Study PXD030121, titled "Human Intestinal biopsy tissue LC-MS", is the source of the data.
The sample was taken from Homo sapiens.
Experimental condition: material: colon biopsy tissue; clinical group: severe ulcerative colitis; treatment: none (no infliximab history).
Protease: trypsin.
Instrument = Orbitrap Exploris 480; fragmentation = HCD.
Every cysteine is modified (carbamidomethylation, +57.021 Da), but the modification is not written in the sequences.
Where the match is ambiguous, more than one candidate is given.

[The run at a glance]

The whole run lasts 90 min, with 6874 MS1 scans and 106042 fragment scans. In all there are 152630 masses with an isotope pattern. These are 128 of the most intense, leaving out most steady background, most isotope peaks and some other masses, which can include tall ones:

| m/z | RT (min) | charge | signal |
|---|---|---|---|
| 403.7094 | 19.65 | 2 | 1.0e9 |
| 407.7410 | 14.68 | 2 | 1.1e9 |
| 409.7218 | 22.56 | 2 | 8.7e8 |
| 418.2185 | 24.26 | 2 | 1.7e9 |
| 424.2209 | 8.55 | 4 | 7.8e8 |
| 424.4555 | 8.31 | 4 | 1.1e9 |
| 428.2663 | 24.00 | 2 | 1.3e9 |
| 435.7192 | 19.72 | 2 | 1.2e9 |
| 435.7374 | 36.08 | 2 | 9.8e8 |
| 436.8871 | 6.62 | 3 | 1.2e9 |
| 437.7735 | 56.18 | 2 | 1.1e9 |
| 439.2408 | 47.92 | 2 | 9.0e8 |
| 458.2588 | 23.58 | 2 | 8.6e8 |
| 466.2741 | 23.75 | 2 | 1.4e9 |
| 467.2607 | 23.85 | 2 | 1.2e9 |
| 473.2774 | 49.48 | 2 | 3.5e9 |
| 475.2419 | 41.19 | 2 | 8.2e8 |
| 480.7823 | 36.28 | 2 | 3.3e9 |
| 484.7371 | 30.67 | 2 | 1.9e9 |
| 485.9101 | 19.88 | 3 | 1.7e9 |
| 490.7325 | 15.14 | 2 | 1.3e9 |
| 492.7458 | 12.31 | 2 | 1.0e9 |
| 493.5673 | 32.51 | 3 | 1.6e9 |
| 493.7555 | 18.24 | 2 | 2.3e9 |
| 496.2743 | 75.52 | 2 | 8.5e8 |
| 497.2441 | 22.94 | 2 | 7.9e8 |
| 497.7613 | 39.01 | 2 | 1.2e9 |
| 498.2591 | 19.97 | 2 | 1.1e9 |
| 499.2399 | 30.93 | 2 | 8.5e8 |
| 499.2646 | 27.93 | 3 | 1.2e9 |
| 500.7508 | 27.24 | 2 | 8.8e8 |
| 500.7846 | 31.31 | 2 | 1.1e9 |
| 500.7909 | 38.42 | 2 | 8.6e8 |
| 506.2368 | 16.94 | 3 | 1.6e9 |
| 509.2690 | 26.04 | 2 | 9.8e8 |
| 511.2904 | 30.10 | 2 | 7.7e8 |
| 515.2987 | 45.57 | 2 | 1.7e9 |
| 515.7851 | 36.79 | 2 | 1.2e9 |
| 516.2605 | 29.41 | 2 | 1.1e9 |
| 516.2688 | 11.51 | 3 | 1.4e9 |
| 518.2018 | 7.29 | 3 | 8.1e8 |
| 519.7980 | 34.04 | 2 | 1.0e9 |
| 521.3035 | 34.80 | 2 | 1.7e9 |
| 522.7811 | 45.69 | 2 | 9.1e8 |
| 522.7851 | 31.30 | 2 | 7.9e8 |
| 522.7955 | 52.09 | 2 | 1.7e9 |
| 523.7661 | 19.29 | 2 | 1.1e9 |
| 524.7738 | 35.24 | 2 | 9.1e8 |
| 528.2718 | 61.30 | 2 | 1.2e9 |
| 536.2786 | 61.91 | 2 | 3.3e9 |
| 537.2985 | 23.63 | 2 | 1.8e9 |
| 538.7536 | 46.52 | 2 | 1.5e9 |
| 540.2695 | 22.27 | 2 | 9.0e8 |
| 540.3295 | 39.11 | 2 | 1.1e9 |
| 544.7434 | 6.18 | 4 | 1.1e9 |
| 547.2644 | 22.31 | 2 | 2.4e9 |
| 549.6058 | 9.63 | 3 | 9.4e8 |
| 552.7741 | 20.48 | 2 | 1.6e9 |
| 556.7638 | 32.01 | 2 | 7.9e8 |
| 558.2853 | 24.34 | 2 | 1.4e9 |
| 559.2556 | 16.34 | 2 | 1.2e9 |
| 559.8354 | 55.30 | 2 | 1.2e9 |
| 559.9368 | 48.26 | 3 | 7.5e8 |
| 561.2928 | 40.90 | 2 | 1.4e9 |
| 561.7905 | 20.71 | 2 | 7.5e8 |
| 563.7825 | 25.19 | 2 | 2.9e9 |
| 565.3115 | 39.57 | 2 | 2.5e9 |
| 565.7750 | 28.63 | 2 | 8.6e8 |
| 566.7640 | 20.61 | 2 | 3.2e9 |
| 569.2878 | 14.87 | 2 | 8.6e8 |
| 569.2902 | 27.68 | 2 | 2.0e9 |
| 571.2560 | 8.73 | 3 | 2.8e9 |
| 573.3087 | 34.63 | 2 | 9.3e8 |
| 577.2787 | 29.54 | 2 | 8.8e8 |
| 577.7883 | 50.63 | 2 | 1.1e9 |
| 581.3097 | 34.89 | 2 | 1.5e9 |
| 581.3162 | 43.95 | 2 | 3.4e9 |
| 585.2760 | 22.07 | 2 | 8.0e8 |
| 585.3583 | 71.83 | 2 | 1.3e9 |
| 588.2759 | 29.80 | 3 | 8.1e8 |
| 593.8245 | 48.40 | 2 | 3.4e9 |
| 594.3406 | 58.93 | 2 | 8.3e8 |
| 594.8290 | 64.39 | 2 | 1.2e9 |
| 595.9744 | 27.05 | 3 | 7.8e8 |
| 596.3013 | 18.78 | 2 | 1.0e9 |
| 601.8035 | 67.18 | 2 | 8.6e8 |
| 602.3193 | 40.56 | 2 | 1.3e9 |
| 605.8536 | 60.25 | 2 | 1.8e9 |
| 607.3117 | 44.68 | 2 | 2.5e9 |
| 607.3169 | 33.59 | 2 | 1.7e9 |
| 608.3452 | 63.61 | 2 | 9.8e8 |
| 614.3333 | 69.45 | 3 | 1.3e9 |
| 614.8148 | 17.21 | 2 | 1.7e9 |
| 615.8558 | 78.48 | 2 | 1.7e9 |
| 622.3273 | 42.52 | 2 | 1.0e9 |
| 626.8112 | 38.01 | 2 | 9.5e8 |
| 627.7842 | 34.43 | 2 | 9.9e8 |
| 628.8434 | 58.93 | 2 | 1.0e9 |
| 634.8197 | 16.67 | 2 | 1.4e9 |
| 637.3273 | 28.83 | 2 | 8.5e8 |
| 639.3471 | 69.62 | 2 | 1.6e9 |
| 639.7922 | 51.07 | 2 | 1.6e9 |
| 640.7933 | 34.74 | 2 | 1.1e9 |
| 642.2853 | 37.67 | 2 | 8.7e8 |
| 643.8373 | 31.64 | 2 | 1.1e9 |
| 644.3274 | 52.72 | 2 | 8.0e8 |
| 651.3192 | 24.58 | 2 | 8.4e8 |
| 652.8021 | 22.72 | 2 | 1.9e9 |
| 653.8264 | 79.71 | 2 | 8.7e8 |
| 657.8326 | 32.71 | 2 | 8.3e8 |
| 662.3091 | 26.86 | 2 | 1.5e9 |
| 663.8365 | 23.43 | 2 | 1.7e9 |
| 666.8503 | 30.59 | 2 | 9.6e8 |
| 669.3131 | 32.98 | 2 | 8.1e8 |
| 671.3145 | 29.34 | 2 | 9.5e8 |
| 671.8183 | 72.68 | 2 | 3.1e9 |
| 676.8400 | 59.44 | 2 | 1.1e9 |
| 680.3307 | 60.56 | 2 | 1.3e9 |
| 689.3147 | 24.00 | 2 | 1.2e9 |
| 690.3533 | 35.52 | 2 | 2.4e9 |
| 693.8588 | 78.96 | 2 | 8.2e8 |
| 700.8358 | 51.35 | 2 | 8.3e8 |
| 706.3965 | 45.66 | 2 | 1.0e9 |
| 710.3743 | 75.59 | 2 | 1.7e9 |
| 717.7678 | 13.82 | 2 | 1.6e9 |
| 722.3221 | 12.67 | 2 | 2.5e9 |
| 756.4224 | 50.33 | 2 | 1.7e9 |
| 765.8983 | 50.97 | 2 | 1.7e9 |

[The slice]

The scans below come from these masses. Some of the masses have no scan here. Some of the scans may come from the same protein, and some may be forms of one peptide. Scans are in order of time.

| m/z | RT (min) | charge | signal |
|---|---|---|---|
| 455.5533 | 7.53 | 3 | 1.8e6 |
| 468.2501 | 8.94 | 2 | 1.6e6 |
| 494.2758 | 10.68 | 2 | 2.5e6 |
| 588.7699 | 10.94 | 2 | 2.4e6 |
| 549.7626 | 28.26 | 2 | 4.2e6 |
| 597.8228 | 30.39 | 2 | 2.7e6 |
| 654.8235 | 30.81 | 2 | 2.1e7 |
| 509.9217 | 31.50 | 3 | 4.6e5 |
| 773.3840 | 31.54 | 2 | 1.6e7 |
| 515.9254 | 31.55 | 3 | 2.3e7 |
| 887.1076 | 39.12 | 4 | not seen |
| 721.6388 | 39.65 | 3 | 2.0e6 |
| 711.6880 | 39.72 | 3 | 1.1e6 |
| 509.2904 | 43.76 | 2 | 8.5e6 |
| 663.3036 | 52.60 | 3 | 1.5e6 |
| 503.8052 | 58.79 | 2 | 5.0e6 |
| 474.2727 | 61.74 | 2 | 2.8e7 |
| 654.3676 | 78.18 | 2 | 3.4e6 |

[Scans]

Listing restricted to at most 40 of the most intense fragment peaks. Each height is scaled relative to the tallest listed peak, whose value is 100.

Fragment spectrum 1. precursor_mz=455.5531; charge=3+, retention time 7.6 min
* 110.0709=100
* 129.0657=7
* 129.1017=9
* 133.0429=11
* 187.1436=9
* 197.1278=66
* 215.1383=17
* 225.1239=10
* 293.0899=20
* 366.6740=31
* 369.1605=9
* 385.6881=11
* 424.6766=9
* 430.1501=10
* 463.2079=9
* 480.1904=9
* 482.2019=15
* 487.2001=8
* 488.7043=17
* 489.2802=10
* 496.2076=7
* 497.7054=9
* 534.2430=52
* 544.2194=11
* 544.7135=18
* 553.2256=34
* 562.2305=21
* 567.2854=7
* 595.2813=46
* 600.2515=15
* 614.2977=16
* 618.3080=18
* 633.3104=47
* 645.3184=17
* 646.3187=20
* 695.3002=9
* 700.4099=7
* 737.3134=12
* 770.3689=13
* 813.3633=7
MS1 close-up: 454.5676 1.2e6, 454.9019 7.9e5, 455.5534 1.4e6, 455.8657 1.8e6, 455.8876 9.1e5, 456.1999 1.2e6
Fragment annotation:
463.2079 → y3 +CQR
534.2430 → y4 +A
633.3104 → y5 +V
770.3689 → y6 +H
385.6881 → y6++
614.2977 → y11++
482.2019 → b5
595.2813 → b6 +L
366.6740 → b7++ +H
567.2854 → a6
110.0709 → imm. H
133.0429 → imm. C(cam)
Rank 1: HGDTALHVACQR (99%)

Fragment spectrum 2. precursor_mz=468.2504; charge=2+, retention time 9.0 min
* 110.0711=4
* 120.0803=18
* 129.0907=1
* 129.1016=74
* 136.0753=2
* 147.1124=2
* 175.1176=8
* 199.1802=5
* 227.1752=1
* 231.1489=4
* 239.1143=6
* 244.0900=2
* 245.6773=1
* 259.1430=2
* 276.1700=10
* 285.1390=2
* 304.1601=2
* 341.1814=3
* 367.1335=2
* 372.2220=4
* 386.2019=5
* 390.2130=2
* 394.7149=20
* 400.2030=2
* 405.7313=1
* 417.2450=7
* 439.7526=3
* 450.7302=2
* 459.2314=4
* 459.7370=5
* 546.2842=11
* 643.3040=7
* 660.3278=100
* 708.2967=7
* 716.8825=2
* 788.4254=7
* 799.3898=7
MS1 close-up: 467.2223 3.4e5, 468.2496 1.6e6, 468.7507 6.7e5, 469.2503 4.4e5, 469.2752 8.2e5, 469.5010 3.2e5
Fragment annotation:
175.1176 → y1 +R
304.1601 → y2 +E
417.2450 → y3 +L
546.2842 → y4 +E
660.3278 → y5 +N
788.4254 → y6 +K
394.7149 → y6++
276.1700 → b2 +FK
390.2130 → b3 +N
643.3040 → y5-NH3
386.2019 → y6-NH3++
259.1430 → b2-NH3
459.7370 → precursor-NH3++
244.0900 → NE internal
120.0803 → imm. F
Rank 1: FKNELER (99%)

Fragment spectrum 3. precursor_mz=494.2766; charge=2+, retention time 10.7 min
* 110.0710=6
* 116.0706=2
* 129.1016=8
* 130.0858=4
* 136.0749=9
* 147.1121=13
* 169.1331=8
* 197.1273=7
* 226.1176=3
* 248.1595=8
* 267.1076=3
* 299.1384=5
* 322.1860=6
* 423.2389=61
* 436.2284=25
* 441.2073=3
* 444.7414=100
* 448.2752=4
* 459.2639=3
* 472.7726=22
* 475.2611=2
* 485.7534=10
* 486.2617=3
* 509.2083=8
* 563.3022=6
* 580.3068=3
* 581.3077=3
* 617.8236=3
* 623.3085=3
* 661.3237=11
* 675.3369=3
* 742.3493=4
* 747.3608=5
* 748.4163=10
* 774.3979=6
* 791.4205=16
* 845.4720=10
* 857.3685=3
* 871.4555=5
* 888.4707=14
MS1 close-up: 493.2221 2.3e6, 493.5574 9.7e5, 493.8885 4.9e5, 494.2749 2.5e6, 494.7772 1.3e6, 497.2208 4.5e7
Fragment annotation:
147.1121 → y1 +K
248.1595 → y2 +T
448.2752 → y4 +TV
563.3022 → y5 +D
791.4205 → y7 +GK[+43.0058]
888.4707 → y8 +P
444.7414 → y8++
197.1273 → b2 +VP
129.1016 → y1-H2O
130.0858 → y1-NH3
774.3979 → y7-NH3
871.4555 → y8-NH3
436.2284 → y8-NH3++
623.3085 → b6-H2O
169.1331 → a2
441.2073 → PGK[+43.0058]D internal
Rank 1: VPGK[+43.0058]DTVTK (90%)

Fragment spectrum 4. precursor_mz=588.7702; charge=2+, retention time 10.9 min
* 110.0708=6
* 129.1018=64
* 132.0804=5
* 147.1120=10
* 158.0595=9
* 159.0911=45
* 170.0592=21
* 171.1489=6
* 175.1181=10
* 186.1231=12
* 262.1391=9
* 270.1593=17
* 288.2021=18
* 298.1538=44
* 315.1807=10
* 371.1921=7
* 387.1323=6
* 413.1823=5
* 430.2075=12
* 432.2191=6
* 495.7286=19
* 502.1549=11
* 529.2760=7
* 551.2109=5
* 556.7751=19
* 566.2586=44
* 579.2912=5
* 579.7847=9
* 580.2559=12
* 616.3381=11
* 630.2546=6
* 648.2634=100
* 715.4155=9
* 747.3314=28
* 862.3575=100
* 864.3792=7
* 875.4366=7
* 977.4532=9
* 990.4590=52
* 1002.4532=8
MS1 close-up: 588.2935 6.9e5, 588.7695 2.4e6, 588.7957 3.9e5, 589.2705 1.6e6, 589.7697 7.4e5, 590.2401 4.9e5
Fragment annotation:
147.1120 → y1 +K
262.1391 → y2 +D
551.2109 → y4 +CE
648.2634 → y5 +P
747.3314 → y6 +V
862.3575 → y7 +D
990.4590 → y8 +K
495.7286 → y8++
315.1807 → b2 +WK
430.2075 → b3 +D
529.2760 → b4 +V
129.1018 → y1-H2O
630.2546 → y5-H2O
298.1538 → b2-NH3
413.1823 → b3-NH3
580.2559 → precursor-NH3++
387.1323 → PCE internal
502.1549 → PCED internal
159.0911 → imm. W
Rank 1: WKDVPCEDK (99%)

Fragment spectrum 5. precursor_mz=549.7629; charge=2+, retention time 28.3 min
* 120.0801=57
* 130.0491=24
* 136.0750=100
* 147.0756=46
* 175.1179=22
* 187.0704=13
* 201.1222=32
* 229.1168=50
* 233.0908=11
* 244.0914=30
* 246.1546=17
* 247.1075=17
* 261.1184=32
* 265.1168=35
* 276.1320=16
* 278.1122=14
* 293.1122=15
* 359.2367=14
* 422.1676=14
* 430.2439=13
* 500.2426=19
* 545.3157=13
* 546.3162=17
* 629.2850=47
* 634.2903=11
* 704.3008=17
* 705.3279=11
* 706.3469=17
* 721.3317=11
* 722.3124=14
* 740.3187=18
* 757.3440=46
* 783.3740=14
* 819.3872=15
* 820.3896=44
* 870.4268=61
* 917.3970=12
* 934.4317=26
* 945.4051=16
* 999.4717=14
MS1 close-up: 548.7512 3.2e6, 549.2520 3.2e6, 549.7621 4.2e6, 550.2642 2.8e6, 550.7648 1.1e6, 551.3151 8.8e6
Fragment annotation:
147.0756 → y1 +Q
261.1184 → y2 +N
293.1122 → b2 +EY
130.0491 → y1-NH3
244.0914 → y2-NH3
422.1676 → b3-H2O
721.3317 → b5-H2O
722.3124 → b5-NH3
820.3896 → b6-H2O
934.4317 → b7-H2O
265.1168 → a2
276.1320 → FQ internal
120.0801 → imm. F
136.0750 → imm. Y
Rank 1: EYFQK[+43.0058]VNQ (40%); alternatively none of these (60%)

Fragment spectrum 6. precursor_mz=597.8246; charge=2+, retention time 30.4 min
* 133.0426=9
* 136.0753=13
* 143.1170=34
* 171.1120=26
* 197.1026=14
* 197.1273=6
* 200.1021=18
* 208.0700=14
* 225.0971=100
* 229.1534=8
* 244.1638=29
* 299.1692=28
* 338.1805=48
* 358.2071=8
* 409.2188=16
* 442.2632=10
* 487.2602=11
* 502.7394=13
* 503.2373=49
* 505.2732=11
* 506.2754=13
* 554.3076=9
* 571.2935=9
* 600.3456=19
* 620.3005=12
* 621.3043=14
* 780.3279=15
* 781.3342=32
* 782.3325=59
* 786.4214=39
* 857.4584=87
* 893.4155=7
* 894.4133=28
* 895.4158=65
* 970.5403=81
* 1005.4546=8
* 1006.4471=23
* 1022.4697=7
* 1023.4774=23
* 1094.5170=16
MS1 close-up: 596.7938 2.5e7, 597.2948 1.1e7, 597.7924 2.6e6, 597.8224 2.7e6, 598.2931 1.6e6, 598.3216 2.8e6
Fragment annotation:
487.2602 → y4
600.3456 → y5 +I
786.4214 → y6 +W
857.4584 → y7 +A
970.5403 → y8 +L
554.3076 → y9++ +H
225.0971 → b2 +SH
338.1805 → b3 +L
409.2188 → b4 +A
197.1026 → a2
Rank 1: SHLAWINTPR (90%)

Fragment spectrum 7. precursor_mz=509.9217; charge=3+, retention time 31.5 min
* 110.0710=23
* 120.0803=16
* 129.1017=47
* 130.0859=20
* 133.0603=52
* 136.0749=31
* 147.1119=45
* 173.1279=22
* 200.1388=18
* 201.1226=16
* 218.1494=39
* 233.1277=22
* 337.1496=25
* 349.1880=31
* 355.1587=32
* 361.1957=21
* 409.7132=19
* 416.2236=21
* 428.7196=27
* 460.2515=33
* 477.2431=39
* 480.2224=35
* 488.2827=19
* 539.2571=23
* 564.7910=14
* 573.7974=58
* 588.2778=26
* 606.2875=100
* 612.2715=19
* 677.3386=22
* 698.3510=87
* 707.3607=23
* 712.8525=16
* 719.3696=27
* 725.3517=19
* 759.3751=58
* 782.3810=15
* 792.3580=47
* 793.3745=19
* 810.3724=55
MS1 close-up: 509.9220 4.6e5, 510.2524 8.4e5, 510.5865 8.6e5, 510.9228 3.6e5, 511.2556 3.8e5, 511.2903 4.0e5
Fragment annotation:
147.1119 → y1 +K
218.1494 → y2 +A
349.1880 → y3 +M
477.2431 → y4 +Q
606.2875 → y5 +E
719.3696 → y6 +L
564.7910 → y10++
129.1017 → y1-H2O
130.0859 → y1-NH3
200.1388 → y2-H2O
201.1226 → y2-NH3
588.2778 → y5-H2O
698.3510 → y13-NH3++
539.2571 → b5-NH3
792.3580 → b8-NH3
Rank 1: DNGIRPS[-18.0106]SLEQMAK (30%); alternatively DNGIRPSS[-18.0106]LEQMAK (30%); alternatively D[-18.0106]NGIRPSSLEQMAK (30%); alternatively none of these (10%)

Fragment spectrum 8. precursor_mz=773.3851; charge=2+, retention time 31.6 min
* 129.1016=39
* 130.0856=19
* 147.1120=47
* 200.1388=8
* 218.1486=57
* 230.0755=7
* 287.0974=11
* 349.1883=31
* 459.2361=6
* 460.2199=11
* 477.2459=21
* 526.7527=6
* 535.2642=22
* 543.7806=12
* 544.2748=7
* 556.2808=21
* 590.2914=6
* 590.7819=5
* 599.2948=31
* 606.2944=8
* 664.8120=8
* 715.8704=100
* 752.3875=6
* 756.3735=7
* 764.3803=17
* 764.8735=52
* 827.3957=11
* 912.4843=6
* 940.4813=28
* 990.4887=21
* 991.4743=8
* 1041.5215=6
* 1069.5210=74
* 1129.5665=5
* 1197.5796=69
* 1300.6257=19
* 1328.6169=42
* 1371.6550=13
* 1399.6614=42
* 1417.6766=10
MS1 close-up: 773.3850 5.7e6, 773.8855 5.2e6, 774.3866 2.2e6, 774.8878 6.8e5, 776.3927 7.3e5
Fragment annotation:
147.1120 → y1 +K
218.1486 → y2 +A
349.1883 → y3 +M
477.2459 → y4 +Q
606.2944 → y5 +E
990.4887 → y9
715.8704 → y13++
230.0755 → b2 +DN
287.0974 → b3 +G
556.2808 → b5 +IR
827.3957 → b8 +PSS
940.4813 → b9 +L
1069.5210 → b10 +E
535.2642 → b10++
1197.5796 → b11 +Q
599.2948 → b11++
1328.6169 → b12 +M
664.8120 → b12++
1399.6614 → b13 +A
129.1016 → y1-H2O
130.0856 → y1-NH3
200.1388 → y2-H2O
459.2361 → y4-H2O
460.2199 → y4-NH3
1129.5665 → y10-NH3
526.7527 → b10-NH3++
590.2914 → b11-H2O++
590.7819 → b11-NH3++
912.4843 → a9
1041.5215 → a10
1300.6257 → a12
1371.6550 → a13
764.3803 → precursor-H2O++
764.8735 → precursor-NH3++
Rank 1: DNGIRPSSLEQMAK (99%)

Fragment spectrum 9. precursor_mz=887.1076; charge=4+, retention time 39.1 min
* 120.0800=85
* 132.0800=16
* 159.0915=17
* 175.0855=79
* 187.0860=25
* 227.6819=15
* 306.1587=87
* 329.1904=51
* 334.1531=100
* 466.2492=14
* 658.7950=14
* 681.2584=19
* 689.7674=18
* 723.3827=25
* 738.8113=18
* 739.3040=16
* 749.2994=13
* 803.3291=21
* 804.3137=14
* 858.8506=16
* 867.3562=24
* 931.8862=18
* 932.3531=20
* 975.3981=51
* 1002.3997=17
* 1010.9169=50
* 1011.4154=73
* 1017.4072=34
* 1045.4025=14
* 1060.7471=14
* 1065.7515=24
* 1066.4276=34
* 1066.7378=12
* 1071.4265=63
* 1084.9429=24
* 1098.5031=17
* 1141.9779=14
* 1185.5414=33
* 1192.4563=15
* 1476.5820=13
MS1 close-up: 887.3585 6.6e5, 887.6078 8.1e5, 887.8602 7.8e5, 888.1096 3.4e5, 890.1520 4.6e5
Fragment annotation:
329.1904 → y3 +GPR
466.2492 → y4 +H
723.3827 → y7 +GSL
1098.5031 → y10 +SCQ
1185.5414 → y11 +S
658.7950 → y12++ +M
738.8113 → y13++ +C
803.3291 → y14++ +E
867.3562 → y15++ +Q
931.8862 → y16++ +E
975.3981 → y17++ +S
1010.9169 → y18++ +A
1071.4265 → y29+++
334.1531 → b2 +FW
689.7674 → b12++
858.8506 → y15-NH3++
1002.3997 → y18-NH3++
681.2584 → b12-NH3++
306.1587 → a2
120.0800 → imm. F
159.0915 → imm. W
1011.4154 → y18++ isotope
Rank 1: FWYGGCHGNANNFASEQECMSSCQGSLHGPR (90%)

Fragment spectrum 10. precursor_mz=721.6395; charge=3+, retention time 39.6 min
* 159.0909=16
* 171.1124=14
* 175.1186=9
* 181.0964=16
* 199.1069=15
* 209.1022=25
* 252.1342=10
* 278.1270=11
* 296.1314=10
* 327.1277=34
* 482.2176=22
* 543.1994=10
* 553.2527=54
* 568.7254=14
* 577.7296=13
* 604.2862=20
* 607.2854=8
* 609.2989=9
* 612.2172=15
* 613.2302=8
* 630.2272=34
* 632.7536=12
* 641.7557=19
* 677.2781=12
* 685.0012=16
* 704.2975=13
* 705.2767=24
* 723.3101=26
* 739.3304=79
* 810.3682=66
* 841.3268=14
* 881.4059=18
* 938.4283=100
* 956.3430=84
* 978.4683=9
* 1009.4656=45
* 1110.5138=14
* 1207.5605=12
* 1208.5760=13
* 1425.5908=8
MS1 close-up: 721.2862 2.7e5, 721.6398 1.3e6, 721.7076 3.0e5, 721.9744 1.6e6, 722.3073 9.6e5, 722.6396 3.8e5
Fragment annotation:
175.1186 → y1 +R
482.2176 → y3 +CF
553.2527 → y4 +A
739.3304 → y5 +W
810.3682 → y6 +A
881.4059 → y7 +A
938.4283 → y8 +G
1009.4656 → y9 +A
1110.5138 → y10 +T
1207.5605 → y11 +P
604.2862 → y11++
209.1022 → b2 +AH
296.1314 → b3 +S
543.1994 → b5 +SC
630.2272 → b6 +S
841.3268 → b9 +PGG
956.3430 → b10 +D
577.7296 → b12++ +PT
641.7557 → b14++ +AG
677.2781 → b15++ +A
278.1270 → b3-H2O
612.2172 → b6-H2O
568.7254 → b12-H2O++
632.7536 → b14-H2O++
171.1124 → PT-CO internal
181.0964 → PT-H2O internal
199.1069 → PT internal
327.1277 → PGGD internal
159.0909 → imm. W
Rank 1: AHSSCSPGGDPTAGAAWACFR (99%)

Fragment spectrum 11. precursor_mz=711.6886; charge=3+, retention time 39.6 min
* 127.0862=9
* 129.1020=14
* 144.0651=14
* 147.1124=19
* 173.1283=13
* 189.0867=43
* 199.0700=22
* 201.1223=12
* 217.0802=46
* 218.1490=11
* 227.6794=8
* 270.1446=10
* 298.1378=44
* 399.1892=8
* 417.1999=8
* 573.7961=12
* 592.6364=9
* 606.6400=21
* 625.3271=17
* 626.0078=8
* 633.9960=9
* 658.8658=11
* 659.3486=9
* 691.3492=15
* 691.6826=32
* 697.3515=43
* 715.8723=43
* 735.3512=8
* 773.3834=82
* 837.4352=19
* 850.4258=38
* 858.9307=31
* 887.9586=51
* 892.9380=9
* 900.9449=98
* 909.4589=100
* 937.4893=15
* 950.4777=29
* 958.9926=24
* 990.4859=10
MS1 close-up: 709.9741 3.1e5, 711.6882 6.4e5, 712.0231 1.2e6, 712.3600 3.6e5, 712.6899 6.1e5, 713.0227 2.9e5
Against scan 8, this peptide measures about 587.29 Da heavier. The peaks in common include that scan's y1, y2, y9 and y13++. Moved by the same mass, divided by the ion's charge: scan 8's b11++ to 892.9380 (b16++ here).
Fragment annotation:
147.1124 → y1 +K
218.1490 → y2 +A
990.4859 → y9
573.7961 → y10++ +R
715.8723 → y13++ +NGI
773.3834 → y14++ +D
858.9307 → y15++ +K[+43.0058]
909.4589 → y16++ +T
606.6400 → y16+++
958.9926 → y17++ +V
217.0802 → b2 +DT
417.1999 → b4 +VT
892.9380 → b16++
129.1020 → y1-H2O
201.1223 → y2-NH3
850.4258 → y15-NH3++
900.9449 → y16-NH3++
950.4777 → y17-NH3++
199.0700 → b2-H2O
298.1378 → b3-H2O
399.1892 → b4-H2O
189.0867 → a2
Rank 1: DTVTK[+43.0058]DNGIRPSSLEQMAK (90%)

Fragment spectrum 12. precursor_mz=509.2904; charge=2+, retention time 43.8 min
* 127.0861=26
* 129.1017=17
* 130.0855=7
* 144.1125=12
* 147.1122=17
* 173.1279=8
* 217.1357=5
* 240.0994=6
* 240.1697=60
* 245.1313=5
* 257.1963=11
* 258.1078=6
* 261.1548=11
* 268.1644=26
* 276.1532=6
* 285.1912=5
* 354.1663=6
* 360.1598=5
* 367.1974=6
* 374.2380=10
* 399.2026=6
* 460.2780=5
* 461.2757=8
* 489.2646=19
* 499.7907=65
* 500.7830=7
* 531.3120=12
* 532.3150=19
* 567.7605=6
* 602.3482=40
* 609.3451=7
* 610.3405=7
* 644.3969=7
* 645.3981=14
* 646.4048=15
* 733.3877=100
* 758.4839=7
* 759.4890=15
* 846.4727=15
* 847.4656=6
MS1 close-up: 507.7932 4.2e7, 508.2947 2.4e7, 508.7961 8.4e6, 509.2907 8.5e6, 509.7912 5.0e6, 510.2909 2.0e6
Fragment annotation:
147.1122 → y1 +K
261.1548 → y2 +N
374.2380 → y3 +L
489.2646 → y4 +D
602.3482 → y5 +L
733.3877 → y6 +M
367.1974 → y6++
846.4727 → y7 +L
285.1912 → b2 +K[+43.0058]L
129.1017 → y1-H2O
130.0855 → y1-NH3
268.1644 → b2-NH3
399.2026 → b3-NH3
144.1125 → a1
257.1963 → a2
217.1357 → LM-CO internal
245.1313 → LM internal
360.1598 → MLD internal
Rank 1: K[+43.0058]LMLDLNK (90%)

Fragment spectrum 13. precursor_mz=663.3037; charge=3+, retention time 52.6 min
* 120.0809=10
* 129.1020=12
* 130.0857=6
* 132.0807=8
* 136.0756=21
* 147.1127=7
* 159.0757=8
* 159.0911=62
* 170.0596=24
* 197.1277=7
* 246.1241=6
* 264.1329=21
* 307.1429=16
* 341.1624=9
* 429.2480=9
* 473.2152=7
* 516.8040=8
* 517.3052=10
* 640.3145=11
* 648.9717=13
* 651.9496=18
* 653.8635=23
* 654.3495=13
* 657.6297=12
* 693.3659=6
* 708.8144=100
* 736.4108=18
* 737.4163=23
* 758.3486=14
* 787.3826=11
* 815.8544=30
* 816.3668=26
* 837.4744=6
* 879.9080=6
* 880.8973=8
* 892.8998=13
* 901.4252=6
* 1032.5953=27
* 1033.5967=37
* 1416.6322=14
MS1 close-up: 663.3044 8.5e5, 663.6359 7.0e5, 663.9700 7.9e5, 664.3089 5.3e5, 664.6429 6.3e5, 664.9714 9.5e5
Fragment annotation:
147.1127 → y1 +K
307.1429 → y2 +C
640.3145 → y5 +SFV
787.3826 → y6 +F
1416.6322 → y11
708.8144 → y11++
758.3486 → y12++ +V
815.8544 → y13++ +D
901.4252 → y14++ +K[+43.0058]
473.2152 → b3 +WK[+43.0058]D
129.1020 → y1-H2O
130.0857 → y1-NH3
892.8998 → y14-NH3++
341.1624 → b2-NH3
657.6297 → precursor-NH3+++
197.1277 → VP internal
120.0809 → imm. F
159.0911 → imm. W
Rank 1: WK[+43.0058]DVPCEDKFSFVCK (90%)

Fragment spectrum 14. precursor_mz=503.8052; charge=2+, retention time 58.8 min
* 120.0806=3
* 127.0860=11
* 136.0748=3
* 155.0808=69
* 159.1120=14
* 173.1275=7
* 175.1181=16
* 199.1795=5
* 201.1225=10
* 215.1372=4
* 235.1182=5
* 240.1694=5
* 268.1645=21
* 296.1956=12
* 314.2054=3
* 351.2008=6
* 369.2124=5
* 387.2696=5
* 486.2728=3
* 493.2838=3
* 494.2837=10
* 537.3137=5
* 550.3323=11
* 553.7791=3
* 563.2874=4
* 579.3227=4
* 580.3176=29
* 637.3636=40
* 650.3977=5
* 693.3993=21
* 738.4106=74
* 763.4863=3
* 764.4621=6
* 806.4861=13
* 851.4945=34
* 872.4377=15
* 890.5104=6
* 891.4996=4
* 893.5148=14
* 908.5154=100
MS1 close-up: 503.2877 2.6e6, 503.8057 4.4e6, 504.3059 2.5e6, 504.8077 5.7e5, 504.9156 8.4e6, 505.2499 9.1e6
Fragment annotation:
175.1181 → y1 +R
493.2838 → y3 +K[+43.0058]F
580.3176 → y4 +S
693.3993 → y5 +I
806.4861 → y6 +L
893.5148 → y7 +S
201.1225 → b2 +LS
314.2054 → b3 +L
563.2874 → y4-NH3
296.1956 → b3-H2O
173.1275 → a2
120.0806 → imm. F
Rank 1: LSLISK[+43.0058]FR (90%)

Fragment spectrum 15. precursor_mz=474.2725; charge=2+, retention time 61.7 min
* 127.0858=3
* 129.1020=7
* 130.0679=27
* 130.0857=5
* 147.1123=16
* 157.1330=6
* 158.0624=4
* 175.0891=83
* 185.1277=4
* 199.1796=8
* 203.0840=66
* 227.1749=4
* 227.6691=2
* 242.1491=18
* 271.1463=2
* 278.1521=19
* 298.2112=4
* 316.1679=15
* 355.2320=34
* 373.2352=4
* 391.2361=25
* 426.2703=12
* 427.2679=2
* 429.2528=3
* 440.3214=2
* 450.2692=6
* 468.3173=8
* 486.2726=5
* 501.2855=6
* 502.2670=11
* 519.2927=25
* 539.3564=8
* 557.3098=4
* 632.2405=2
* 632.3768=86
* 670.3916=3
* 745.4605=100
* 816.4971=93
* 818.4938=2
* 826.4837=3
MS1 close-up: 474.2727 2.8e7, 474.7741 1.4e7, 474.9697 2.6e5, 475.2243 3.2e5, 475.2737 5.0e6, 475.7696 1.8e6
Fragment annotation:
147.1123 → y1 +K
278.1521 → y2 +M
391.2361 → y3 +I
519.2927 → y4 +Q
632.3768 → y5 +L
745.4605 → y6 +I
373.2352 → y6++
816.4971 → y7 +A
203.0840 → b2 +MA
316.1679 → b3 +I
429.2528 → b4 +L
557.3098 → b5 +Q
670.3916 → b6 +I
129.1020 → y1-H2O
130.0857 → y1-NH3
501.2855 → y4-H2O
502.2670 → y4-NH3
175.0891 → a2
157.1330 → AI-CO internal
185.1277 → AI internal
199.1796 → IL-CO internal
227.1749 → IL internal
242.1491 → LQ internal
298.2112 → AIL internal
355.2320 → ILQ internal
426.2703 → AILQ internal
468.3173 → ILQI internal
486.2726 → LQIM internal
Rank 1: MAILQIMK (99%)

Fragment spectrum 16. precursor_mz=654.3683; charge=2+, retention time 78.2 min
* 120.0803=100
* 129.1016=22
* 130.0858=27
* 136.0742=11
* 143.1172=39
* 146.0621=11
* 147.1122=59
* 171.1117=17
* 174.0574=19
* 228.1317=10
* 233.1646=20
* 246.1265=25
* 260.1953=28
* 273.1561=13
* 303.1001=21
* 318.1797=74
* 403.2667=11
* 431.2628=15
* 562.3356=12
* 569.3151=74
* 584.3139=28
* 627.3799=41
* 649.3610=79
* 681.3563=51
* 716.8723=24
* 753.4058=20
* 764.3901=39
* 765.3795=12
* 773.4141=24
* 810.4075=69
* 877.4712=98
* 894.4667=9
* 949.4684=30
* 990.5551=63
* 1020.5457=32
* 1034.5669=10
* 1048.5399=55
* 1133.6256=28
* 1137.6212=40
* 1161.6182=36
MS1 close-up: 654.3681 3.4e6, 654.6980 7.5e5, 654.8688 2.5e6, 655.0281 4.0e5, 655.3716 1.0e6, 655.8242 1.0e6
Fragment annotation:
147.1122 → y1 +K
260.1953 → y2 +I
627.3799 → y6
764.3901 → y7 +D[+21.9819]
877.4712 → y8 +I
990.5551 → y9 +I
1137.6212 → y10 +F
569.3151 → y10++
171.1117 → b2 +GL
318.1797 → b3 +F
431.2628 → b4 +I
681.3563 → b6 +ID[+21.9819]
949.4684 → b9 +PNG
1048.5399 → b10 +V
1161.6182 → b11 +I
129.1016 → y1-H2O
130.0858 → y1-NH3
143.1172 → a2
403.2667 → a4
1020.5457 → a10
1133.6256 → a11
120.0803 → imm. F
Rank 1: GLFIIDPNGVIK with a sodium ion in place of a proton (+21.982 Da); the site is not settled (90%)

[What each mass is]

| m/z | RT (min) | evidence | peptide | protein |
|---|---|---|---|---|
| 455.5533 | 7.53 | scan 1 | HGDTALHVACQR | NFKBIE |
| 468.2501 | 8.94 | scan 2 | FKNELER | EIF2S3 (or a close relative) |
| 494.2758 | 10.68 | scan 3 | VPGK[+43.0058]DTVTK | HADHB |
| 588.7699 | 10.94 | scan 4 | WKDVPCEDK | REG1A |
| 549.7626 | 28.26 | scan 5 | EYFQK[+43.0058]VNQ (only a guess) | PRDX3, if the peptide is right |
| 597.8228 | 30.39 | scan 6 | SHLAWINTPR | PRDX3 |
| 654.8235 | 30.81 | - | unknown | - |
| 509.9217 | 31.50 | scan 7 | DNGIRPS[-18.0106]SLEQMAK (site uncertain) | HADHB |
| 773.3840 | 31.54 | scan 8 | DNGIRPSSLEQMAK | HADHB |
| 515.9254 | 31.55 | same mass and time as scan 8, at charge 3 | DNGIRPSSLEQMAK | HADHB |
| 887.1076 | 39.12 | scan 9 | FWYGGCHGNANNFASEQECMSSCQGSLHGPR | PAPLN |
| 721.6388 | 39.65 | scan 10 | AHSSCSPGGDPTAGAAWACFR | IBA57 |
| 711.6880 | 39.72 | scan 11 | DTVTK[+43.0058]DNGIRPSSLEQMAK | HADHB |
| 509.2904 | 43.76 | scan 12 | K[+43.0058]LMLDLNK | HADHB |
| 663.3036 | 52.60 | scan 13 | WK[+43.0058]DVPCEDKFSFVCK | REG1A |
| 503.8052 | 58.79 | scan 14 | LSLISK[+43.0058]FR | HADHB (or a close relative) |
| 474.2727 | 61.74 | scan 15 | MAILQIMK | TRIM28 |
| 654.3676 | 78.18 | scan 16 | GLFIIDPNGVIK + a sodium ion in place of a proton (+21.982 Da) (site open) | PRDX3 |

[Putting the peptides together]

- Scans 3, 7, 8, 11, 12 and 14: 5 peptides of Trifunctional enzyme subunit beta, mitochondrial (HADHB, P55084). These scans cover residues 181-188, 196-203 and 269-291 of its 474 residues. 1 of the peptides could also come from a close relative.
- Scans 4 and 13: 2 peptides of Lithostathine-1-alpha (REG1A, P05451). These scans cover residues 149-163 of its 166 residues.
- Scans 6 and 16: 2 peptides of Thioredoxin-dependent peroxide reductase, mitochondrial (PRDX3, P30048). These scans cover residues 139-148 and 185-196 of its 256 residues. Scan 5 may belong here too.